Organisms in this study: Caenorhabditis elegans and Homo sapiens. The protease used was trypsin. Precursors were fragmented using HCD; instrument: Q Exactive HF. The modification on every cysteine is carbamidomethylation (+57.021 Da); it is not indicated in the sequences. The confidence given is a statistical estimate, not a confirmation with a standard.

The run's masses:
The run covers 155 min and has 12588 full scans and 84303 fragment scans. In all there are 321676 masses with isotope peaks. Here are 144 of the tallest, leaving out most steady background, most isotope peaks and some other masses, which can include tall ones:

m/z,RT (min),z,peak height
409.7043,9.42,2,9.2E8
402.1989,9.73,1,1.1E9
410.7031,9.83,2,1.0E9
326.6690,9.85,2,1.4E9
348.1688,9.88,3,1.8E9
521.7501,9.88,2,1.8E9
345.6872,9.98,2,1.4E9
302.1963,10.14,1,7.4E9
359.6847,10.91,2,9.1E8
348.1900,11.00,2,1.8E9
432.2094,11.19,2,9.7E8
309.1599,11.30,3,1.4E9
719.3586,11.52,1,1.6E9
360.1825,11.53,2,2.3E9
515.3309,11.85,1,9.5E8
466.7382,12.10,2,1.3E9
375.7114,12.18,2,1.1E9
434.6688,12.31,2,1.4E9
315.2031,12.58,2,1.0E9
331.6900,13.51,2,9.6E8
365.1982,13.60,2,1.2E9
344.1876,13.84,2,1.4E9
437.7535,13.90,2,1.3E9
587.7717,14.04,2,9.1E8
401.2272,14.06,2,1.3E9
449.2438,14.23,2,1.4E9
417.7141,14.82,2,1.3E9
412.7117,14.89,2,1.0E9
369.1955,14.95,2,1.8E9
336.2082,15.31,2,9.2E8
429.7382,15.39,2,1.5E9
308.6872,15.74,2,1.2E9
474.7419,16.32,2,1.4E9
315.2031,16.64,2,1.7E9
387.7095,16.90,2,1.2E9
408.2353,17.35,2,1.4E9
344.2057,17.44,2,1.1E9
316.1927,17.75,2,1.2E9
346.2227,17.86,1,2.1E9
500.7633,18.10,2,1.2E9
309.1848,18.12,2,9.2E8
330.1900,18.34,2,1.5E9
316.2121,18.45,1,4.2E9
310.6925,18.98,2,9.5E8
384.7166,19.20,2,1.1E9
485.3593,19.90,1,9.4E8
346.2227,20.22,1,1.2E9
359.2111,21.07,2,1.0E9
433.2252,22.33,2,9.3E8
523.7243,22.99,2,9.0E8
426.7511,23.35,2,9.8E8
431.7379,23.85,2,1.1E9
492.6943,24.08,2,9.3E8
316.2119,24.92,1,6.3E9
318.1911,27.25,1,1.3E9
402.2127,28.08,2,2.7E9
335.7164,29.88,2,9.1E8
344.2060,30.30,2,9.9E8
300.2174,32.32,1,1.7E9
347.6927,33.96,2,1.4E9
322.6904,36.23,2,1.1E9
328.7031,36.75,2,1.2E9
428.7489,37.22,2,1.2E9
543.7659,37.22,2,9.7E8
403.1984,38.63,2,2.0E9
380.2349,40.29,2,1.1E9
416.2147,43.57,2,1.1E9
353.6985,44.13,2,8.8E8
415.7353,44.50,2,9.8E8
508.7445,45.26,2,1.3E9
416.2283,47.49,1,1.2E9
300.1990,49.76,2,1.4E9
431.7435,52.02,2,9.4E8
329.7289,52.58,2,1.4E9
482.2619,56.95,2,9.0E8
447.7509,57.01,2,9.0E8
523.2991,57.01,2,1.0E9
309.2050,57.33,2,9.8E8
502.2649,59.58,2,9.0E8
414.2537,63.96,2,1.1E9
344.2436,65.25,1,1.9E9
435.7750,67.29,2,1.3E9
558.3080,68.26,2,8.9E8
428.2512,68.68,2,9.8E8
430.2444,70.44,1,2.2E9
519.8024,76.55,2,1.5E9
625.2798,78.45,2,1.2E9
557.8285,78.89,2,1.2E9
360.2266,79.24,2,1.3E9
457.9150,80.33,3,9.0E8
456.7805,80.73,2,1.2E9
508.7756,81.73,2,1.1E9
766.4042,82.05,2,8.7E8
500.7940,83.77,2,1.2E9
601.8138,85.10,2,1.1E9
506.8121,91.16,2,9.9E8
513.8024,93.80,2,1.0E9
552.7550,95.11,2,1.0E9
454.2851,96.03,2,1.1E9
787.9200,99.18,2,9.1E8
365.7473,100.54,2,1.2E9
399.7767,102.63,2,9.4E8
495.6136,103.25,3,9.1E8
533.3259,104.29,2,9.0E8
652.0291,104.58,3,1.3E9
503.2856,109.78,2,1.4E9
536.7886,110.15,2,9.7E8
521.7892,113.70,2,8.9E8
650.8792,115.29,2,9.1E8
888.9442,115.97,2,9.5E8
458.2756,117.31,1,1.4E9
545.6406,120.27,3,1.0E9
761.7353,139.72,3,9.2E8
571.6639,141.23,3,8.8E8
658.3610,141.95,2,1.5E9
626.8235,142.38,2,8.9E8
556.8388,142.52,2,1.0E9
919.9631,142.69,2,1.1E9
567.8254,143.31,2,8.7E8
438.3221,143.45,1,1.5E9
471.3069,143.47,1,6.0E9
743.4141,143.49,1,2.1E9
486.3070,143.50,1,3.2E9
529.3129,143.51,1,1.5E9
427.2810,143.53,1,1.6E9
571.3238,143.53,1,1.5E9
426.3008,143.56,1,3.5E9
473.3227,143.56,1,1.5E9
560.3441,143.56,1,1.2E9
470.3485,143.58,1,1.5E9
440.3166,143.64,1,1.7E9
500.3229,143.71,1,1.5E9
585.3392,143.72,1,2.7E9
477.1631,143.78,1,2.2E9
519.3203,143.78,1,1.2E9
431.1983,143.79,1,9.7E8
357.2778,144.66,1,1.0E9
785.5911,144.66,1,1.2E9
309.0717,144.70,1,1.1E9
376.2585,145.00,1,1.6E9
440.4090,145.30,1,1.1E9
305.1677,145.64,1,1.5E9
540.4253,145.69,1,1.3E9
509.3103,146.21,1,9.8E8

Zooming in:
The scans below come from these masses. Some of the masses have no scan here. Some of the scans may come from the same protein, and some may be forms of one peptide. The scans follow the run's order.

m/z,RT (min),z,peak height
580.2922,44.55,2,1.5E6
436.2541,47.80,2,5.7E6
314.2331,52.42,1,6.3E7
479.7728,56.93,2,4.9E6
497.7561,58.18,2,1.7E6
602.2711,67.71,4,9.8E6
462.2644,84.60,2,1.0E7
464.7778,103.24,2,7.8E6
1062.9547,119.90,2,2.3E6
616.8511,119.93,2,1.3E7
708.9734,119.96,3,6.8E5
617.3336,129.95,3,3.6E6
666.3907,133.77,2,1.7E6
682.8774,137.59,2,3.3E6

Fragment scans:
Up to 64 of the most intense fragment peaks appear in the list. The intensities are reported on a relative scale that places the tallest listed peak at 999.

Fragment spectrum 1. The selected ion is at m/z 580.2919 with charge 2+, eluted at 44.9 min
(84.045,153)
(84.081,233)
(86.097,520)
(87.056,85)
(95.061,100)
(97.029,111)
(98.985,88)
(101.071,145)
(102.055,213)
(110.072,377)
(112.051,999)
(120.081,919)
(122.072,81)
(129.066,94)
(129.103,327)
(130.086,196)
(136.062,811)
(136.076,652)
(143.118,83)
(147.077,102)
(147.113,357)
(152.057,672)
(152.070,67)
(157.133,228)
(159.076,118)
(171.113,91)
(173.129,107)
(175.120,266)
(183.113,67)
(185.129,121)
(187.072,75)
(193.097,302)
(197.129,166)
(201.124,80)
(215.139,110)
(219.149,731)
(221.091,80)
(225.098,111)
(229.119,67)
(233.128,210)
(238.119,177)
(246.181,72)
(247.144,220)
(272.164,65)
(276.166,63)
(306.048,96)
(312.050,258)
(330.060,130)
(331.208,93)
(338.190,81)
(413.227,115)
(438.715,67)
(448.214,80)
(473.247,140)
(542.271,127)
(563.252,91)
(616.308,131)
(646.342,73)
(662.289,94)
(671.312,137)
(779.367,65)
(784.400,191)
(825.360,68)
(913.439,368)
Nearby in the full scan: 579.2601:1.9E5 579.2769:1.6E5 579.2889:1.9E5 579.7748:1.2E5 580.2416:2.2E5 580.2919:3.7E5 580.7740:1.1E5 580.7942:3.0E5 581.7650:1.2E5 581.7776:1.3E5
Fragment assignments:
- y(1) +R, 175.12
- y(2) +T, 276.17
- y(3) +H, 413.23
- y(4) +E, 542.27
- y(5) +E, 671.31
- y(6) +L, 784.40
- y(7) +E, 913.44
- b(2) +FV, 247.14
- y(7)-H2O++, 448.21
- a(2), 219.15
- immonium E-H2O, 84.05
- immonium L/I, 86.10
- immonium E, 102.06
- immonium H, 110.07
- immonium F, 120.08
Proposed sequence: FVELEEHTR - 99%
Protein: Tyrosine-protein kinase receptor ver-3 (ver-3, Q21038)

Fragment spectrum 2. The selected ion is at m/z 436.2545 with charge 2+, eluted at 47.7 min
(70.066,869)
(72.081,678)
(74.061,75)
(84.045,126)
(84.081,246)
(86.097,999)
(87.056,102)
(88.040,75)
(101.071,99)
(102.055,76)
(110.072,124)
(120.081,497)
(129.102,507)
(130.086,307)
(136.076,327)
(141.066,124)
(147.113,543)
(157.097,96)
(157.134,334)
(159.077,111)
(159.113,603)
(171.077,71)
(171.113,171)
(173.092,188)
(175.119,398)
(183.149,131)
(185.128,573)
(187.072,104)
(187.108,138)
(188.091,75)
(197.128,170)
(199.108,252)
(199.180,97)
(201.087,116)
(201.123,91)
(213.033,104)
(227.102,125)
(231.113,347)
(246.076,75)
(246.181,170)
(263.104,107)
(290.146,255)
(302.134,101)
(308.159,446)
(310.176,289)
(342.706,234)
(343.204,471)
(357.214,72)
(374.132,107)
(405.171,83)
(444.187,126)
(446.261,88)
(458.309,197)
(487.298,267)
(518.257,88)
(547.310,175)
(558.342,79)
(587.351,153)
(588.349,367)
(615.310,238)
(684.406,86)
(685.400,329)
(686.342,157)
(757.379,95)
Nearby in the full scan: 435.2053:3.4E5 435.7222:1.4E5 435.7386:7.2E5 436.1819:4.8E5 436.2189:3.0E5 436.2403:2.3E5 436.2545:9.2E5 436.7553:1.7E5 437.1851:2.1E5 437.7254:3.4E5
Fragment assignments:
- y(1) +R, 175.12
- y(4) +VNV, 487.30
- y(5) +T, 588.35
- y(6) +P, 685.40
- y(6)++, 343.20
- b(2) +SV, 187.11
- a(2), 159.11
- immonium P, 70.07
- immonium V, 72.08
- immonium T, 74.06
- immonium N, 87.06
Proposed sequence: SVPTVNVR - 98%
Protein: 2-oxoacid dehydrogenase acyltransferase catalytic domain-containing protein (dlat-2, O45279)

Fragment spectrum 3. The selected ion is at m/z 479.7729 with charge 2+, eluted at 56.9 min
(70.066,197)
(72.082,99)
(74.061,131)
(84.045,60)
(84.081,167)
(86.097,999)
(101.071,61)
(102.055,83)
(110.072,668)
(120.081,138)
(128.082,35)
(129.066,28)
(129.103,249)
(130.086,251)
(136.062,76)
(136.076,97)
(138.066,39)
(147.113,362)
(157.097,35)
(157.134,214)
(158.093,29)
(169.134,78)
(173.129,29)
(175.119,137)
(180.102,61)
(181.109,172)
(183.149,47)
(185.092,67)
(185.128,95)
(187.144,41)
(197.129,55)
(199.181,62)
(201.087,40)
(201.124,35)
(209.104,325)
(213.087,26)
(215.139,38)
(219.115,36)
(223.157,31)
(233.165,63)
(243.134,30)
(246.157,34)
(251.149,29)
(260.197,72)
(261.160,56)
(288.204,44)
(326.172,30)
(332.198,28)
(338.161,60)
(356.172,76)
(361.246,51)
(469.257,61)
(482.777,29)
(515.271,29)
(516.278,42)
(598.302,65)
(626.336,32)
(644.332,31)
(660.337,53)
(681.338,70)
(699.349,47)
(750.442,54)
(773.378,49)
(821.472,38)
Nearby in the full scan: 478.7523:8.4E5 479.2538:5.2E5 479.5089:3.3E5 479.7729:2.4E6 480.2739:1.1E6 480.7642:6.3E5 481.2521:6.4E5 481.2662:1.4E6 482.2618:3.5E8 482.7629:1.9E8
Fragment assignments:
- y(1) +K, 147.11
- y(2) +I, 260.20
- y(3) +T, 361.25
- y(6) +FLE, 750.44
- y(7) +A, 821.47
- b(2) +HA, 209.10
- b(3) +F, 356.17
- b(4) +L, 469.26
- b(5) +E, 598.30
- b(6) +T, 699.35
- y(1)-H2O, 129.10
- y(1)-NH3, 130.09
- b(3)-H2O, 338.16
- b(6)-H2O, 681.34
- a(2), 181.11
- internal TI-CO, 187.14
- internal TI-H2O, 197.13
- internal TI, 215.14
- internal AF, 219.12
- internal FL-CO, 233.17
- internal LE, 243.13
- internal FL, 261.16
- internal AFL, 332.20
- immonium T, 74.06
- immonium E-H2O, 84.05
- immonium K-NH3, 84.08
- immonium L/I, 86.10
- immonium E, 102.06
- immonium H, 110.07
- immonium F, 120.08
Proposed sequence: HAFLETIK - 99%
Protein: Programmed cell death protein 10 homolog (ccm-3, Q17958)

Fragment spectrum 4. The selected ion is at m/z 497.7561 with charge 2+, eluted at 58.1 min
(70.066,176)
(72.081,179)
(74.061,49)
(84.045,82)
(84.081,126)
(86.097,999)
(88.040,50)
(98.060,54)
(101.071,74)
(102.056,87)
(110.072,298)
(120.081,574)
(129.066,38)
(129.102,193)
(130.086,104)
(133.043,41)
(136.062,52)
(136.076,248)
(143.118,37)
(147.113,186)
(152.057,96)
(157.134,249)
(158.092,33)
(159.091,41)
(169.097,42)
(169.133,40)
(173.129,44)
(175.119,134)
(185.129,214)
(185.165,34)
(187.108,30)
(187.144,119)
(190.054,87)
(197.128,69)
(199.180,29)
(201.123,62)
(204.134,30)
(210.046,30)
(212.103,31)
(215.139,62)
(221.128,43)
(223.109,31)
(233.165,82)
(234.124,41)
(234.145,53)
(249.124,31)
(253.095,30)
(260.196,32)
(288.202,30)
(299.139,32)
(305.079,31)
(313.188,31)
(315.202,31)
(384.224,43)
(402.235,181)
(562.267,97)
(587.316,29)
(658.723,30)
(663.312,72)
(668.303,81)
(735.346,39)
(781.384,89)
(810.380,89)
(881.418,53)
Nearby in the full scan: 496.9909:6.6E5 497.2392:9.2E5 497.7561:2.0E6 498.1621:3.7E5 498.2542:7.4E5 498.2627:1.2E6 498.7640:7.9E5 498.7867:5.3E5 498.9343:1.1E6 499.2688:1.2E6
Fragment assignments:
- y(1) +K, 147.11
- y(2) +S, 234.15
- y(4) +PA, 402.24
- y(5) +C, 562.27
- y(6) +T, 663.31
- y(7) +F, 810.38
- y(8) +A, 881.42
- b(2) +LA, 185.13
- y(1)-H2O, 129.10
- y(1)-NH3, 130.09
- y(4)-H2O, 384.22
- a(2), 157.13
- internal PA, 169.10
- internal FT-CO, 221.13
- internal FT, 249.12
- immonium P, 70.07
- immonium T, 74.06
- immonium K-NH3, 84.08
- immonium L/I, 86.10
- immonium F, 120.08
- immonium C(cam), 133.04
Proposed sequence: LAFTCPASK - 99%
Protein: LDL receptor repeat-containing protein egg-1 (egg-1, Q09967)

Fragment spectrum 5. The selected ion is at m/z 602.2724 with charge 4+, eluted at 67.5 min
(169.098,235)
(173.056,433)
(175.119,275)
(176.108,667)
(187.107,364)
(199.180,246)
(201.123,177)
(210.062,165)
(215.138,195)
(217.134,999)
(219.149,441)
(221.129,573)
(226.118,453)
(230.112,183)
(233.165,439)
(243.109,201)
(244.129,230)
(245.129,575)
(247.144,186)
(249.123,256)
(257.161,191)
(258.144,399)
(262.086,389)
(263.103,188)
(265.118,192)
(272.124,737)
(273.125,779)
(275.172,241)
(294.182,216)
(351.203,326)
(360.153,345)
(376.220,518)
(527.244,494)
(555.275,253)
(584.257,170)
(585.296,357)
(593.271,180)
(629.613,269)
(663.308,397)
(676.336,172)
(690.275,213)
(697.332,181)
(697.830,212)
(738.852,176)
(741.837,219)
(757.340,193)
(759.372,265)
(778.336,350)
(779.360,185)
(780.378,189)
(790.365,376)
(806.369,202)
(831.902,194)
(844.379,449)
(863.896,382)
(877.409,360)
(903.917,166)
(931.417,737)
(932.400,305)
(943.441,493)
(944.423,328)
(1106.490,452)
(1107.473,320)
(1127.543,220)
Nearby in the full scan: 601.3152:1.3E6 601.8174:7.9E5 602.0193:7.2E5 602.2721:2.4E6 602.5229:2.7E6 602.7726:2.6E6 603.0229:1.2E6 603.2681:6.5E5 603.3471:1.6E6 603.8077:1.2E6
Fragment assignments: -
Proposed sequence: no reliable match

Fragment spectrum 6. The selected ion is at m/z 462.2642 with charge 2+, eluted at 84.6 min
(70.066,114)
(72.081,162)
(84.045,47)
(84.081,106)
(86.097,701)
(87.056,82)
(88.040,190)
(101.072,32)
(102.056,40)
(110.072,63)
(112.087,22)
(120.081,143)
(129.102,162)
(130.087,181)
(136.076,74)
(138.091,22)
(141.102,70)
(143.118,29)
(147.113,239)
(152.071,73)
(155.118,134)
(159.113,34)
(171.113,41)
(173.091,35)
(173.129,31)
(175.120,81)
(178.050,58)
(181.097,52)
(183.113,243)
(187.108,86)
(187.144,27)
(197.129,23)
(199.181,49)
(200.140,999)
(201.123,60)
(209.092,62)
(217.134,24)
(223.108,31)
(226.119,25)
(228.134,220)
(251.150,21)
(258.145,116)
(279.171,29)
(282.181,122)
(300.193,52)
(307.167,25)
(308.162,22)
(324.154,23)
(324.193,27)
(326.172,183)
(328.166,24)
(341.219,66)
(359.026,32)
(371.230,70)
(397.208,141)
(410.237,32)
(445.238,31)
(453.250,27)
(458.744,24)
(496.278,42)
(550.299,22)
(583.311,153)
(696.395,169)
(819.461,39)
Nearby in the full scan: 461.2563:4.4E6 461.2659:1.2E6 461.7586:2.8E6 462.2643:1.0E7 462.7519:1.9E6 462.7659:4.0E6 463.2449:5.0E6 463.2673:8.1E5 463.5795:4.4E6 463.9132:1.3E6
Fragment assignments: -
Proposed sequence: unidentified

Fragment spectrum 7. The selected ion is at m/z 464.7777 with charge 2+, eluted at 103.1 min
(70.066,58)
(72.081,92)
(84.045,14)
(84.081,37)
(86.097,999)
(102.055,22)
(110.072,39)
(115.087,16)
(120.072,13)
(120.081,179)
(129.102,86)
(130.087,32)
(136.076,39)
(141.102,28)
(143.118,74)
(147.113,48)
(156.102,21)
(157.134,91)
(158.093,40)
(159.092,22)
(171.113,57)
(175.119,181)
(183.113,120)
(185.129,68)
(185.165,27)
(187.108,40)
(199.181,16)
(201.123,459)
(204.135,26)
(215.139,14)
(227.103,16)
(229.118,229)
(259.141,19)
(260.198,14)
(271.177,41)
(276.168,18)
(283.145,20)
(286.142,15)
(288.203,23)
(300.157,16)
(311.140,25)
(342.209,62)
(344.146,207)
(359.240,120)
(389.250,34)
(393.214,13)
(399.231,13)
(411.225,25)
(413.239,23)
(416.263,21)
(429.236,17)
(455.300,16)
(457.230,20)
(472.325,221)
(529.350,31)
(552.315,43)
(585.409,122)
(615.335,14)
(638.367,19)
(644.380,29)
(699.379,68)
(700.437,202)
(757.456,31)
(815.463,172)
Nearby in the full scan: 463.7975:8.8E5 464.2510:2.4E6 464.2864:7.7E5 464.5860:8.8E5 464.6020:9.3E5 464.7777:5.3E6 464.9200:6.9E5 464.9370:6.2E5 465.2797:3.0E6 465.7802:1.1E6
Fragment assignments:
- y(1) +R, 175.12
- y(2) +L, 288.20
- y(3) +A, 359.24
- y(4) +L, 472.33
- y(5) +I, 585.41
- y(6) +D, 700.44
- y(7) +D, 815.46
- b(2) +ID, 229.12
- b(3) +D, 344.15
- b(4) +I, 457.23
- y(1)-NH3, 158.09
- y(2)-NH3, 271.18
- y(4)-NH3, 455.30
- y(7)-H2O++, 399.23
- a(2), 201.12
- a(4), 429.24
- internal LA-CO, 157.13
- internal LA, 185.13
- internal DILA, 413.24
- immonium L/I, 86.10
Proposed sequence: IDDILALR - 65% or LDDIIALR - 30%
Protein: 2-oxoacid dehydrogenase acyltransferase catalytic domain-containing protein (dlat-2, O45279)

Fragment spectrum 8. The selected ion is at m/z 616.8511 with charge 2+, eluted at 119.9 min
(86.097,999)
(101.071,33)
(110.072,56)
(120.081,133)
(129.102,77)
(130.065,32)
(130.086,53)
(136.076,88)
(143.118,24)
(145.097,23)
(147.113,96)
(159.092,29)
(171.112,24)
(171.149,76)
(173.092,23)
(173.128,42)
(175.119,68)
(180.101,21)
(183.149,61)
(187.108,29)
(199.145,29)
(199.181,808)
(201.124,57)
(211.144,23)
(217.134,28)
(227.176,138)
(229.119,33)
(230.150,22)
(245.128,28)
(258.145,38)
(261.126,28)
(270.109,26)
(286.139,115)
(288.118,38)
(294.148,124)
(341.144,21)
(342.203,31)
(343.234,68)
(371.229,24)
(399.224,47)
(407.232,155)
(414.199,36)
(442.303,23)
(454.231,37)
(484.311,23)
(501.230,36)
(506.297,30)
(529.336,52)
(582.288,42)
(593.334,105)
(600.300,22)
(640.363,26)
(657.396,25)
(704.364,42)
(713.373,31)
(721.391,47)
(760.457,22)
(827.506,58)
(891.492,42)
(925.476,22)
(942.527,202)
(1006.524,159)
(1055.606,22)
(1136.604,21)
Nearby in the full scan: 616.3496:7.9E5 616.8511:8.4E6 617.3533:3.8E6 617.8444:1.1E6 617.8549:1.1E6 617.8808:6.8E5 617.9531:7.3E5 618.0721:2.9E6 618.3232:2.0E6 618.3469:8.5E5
Fragment assignments:
- y(1) +K, 147.11
- y(2) +M[+15.9949], 294.15
- y(3) +L, 407.23
- y(4) +V, 506.30
- y(5) +S, 593.33
- y(6) +Q, 721.39
- y(8) +GL, 891.49
- y(9) +D, 1006.52
- b(2) +LI, 227.18
- b(3) +D, 342.20
- b(4) +G, 399.22
- b(6) +LQ, 640.36
- y(1)-H2O, 129.10
- y(1)-NH3, 130.09
- y(2)-CH4SO, 230.15
- y(3)-CH4SO, 343.23
- y(4)-CH4SO, 442.30
- y(5)-CH4SO, 529.34
- y(6)-CH4SO, 657.40
- y(6)-NH3, 704.36
- y(9)-CH4SO, 942.53
- y(10)-CH4SO, 1055.61
- a(2), 199.18
- a(4), 371.23
- internal GL-CO, 143.12
- internal GL, 171.11
- internal SV, 187.11
- internal ID-CO, 201.12
- internal ID, 229.12
- internal LM[+15.9949], 261.13
- internal IDG, 286.14
- internal DGLQ, 414.20
- immonium L/I, 86.10
- immonium Q, 101.07
Proposed sequence: LIDGLQSVLM[+15.9949]K - 99%
Protein: C-type lectin domain-containing protein (clec-146, O18202)

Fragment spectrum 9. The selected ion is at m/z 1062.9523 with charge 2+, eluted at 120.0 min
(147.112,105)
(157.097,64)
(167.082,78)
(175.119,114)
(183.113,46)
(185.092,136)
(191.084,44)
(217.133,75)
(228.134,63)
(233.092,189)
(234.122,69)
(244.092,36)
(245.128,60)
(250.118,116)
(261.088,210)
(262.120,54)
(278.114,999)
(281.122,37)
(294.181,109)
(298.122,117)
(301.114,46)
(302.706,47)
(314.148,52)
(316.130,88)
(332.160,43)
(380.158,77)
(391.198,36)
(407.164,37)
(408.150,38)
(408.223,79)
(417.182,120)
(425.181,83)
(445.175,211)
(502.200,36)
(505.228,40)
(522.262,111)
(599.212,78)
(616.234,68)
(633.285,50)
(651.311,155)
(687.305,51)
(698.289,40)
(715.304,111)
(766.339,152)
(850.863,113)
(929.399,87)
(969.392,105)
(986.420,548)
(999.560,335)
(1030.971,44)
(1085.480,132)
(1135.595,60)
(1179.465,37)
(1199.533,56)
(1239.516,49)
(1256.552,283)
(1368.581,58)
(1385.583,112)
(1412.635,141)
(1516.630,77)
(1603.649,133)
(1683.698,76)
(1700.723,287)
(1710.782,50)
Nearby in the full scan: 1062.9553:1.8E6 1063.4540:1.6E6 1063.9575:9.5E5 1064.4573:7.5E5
Fragment assignments:
- y(1) +K, 147.11
- y(2) +F, 294.18
- y(3) +N, 408.22
- y(4) +N, 522.26
- y(5) +E, 651.31
- y(6) +D, 766.34
- y(7) +Y, 929.40
- y(8) +G, 986.42
- y(9) +V, 1085.48
- y(10) +N, 1199.53
- y(11) +G, 1256.55
- y(12) +E, 1385.58
- y(13) +M, 1516.63
- y(15) +PS, 1700.72
- y(15)++, 850.86
- b(2) +YN, 278.11
- b(3) +F, 425.18
- b(14), 1603.65
- y(3)-NH3, 391.20
- y(8)-NH3, 969.39
- y(11)-NH3, 1239.52
- y(12)-NH3, 1368.58
- y(15)-NH3, 1683.70
- b(2)-NH3, 261.09
- b(3)-NH3, 408.15
- b(11)-NH3, 1179.47
- a(2), 250.12
- internal VG, 157.10
- internal PS-H2O, 167.08
- internal PS, 185.09
- internal FP-CO, 217.13
- internal NF-CO, 234.12
- internal EN, 244.09
- internal FP, 245.13
- internal NF, 262.12
- internal PSM-H2O, 298.12
- internal EGN, 301.11
- internal FPS-H2O, 314.15
- internal PSM, 316.13
- internal FPS, 332.16
- internal PSME, 445.18
Proposed sequence: YNFPSMEGNVGYDENNFK - 99%
Protein: Tyrosine-protein kinase receptor ver-3 (ver-3, Q21038)

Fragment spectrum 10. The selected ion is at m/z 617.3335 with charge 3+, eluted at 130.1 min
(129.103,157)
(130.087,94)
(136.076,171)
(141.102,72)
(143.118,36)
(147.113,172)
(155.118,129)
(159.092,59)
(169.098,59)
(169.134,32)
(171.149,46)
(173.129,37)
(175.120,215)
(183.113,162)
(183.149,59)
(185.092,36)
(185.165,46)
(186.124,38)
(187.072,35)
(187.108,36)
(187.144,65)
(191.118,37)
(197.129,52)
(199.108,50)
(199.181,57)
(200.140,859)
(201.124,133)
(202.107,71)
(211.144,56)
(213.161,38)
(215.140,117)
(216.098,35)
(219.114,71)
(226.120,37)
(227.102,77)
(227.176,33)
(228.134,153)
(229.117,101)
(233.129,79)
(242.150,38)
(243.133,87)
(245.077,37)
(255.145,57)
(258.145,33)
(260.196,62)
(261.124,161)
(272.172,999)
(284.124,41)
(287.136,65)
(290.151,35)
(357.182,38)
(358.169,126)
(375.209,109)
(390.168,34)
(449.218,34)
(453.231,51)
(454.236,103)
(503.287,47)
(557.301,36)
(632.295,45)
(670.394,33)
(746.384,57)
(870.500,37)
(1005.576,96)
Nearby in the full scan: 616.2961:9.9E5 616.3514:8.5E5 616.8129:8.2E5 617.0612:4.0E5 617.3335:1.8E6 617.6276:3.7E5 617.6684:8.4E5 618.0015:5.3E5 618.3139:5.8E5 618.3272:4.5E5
Fragment assignments: -
Proposed sequence: no peptide assigned

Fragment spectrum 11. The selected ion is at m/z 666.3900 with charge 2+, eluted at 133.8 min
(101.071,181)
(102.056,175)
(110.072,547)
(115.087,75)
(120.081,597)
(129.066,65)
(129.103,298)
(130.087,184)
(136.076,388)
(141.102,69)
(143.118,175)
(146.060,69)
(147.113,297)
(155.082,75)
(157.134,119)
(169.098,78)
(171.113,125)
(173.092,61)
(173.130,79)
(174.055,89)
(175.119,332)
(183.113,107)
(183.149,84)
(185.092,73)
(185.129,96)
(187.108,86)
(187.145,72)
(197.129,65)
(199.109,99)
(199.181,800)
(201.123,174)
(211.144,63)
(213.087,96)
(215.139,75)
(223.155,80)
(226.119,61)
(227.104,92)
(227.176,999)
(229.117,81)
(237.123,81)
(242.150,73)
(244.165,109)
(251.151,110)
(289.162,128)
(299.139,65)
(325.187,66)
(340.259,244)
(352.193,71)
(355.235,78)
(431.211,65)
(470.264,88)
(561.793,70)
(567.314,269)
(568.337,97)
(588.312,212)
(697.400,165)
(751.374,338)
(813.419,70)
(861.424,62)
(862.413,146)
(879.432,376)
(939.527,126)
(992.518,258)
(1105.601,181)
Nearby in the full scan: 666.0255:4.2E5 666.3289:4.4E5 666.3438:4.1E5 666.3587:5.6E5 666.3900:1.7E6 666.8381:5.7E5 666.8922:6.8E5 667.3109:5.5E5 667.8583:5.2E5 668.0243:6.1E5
Fragment assignments:
- y(1) +R, 175.12
- y(2) +N, 289.16
- y(5) +GLE, 588.31
- y(6) +Y, 751.37
- y(7) +Q, 879.43
- y(8) +I, 992.52
- y(9) +L, 1105.60
- b(2) +LL, 227.18
- b(3) +L, 340.26
- y(7)-H2O, 861.42
- y(7)-NH3, 862.41
- y(7)-H2O++, 431.21
- a(2), 199.18
- internal GL-CO, 143.12
- internal GL, 171.11
- internal IQ, 242.15
- internal LIQ, 355.24
- immonium Q, 101.07
- immonium E, 102.06
- immonium Y, 136.08
Proposed sequence: LLLIQYGLENR - 99%
Protein: 2-oxoacid dehydrogenase acyltransferase catalytic domain-containing protein (dlat-2, O45279)

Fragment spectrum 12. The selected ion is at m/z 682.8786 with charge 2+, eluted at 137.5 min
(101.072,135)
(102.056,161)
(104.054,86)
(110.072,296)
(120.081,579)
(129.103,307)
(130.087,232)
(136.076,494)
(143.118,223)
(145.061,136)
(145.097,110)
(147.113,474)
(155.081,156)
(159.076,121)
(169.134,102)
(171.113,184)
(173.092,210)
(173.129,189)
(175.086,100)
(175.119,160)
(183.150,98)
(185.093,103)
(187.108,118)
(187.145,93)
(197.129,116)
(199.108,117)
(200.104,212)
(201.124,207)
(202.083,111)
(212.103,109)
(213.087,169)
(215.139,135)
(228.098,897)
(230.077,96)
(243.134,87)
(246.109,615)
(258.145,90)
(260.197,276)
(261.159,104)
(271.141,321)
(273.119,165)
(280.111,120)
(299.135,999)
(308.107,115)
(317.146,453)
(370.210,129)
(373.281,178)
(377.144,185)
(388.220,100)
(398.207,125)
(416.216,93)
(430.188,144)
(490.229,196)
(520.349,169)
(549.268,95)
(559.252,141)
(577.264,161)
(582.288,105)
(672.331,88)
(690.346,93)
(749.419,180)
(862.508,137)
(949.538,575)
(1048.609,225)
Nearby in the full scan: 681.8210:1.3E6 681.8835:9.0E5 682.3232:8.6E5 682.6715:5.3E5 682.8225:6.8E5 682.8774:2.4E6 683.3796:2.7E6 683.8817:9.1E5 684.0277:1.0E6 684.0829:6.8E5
Fragment assignments:
- y(1) +K, 147.11
- y(2) +I, 260.20
- y(3) +I, 373.28
- y(4) +F, 520.35
- y(6) +ND, 749.42
- y(7) +L, 862.51
- y(8) +S, 949.54
- y(9) +V, 1048.61
- b(2) +SG, 145.06
- b(3) +T, 246.11
- b(4) +A, 317.15
- b(5) +V, 416.22
- y(1)-H2O, 129.10
- y(1)-NH3, 130.09
- b(3)-H2O, 228.10
- b(4)-H2O, 299.14
- b(5)-H2O, 398.21
- a(5), 388.22
- internal AV-CO, 143.12
- internal TA-CO, 145.10
- internal TA-H2O, 155.08
- internal GT, 159.08
- internal AV, 171.11
- internal TA, 173.09
- internal SL-CO, 173.13
- internal VS, 187.11
- internal SL, 201.12
- internal ND-CO, 202.08
- internal ND, 230.08
- internal AVS, 258.15
- internal FI, 261.16
- internal NDF, 377.14
- internal LNDF, 490.23
- immonium F, 120.08
Proposed sequence: SGTAVSLNDFIIK - 99%
Protein: 2-oxoacid dehydrogenase acyltransferase catalytic domain-containing protein (dlat-2, O45279)

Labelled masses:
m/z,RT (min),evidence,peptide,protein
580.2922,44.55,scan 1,FVELEEHTR,ver-3
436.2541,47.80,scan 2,SVPTVNVR,dlat-2
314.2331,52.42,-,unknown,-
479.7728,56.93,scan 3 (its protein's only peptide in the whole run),HAFLETIK,ccm-3 (rests on one peptide)
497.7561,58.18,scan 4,LAFTCPASK,egg-1
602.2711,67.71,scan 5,unknown,-
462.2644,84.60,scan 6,unknown,-
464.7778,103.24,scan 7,IDDILALR (I or L uncertain),dlat-2
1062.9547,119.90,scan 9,YNFPSMEGNVGYDENNFK,ver-3
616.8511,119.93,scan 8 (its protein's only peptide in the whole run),LIDGLQSVLM[+15.9949]K,clec-146 (rests on one peptide)
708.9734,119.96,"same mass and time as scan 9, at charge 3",YNFPSMEGNVGYDENNFK,ver-3
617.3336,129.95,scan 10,unknown,-
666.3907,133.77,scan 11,LLLIQYGLENR,dlat-2
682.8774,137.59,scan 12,SGTAVSLNDFIIK,dlat-2

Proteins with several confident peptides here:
- Scans 1 and 9: 2 peptides of Tyrosine-protein kinase receptor ver-3 (ver-3, Q21038). These scans cover residues 39-47 and 62-79 of its 1227 residues.
- Scans 2, 7, 11 and 12: 4 peptides of 2-oxoacid dehydrogenase acyltransferase catalytic domain-containing protein (dlat-2, O45279). These scans cover residues 27-37, 134-141, 147-159 and 167-174 of its 337 residues.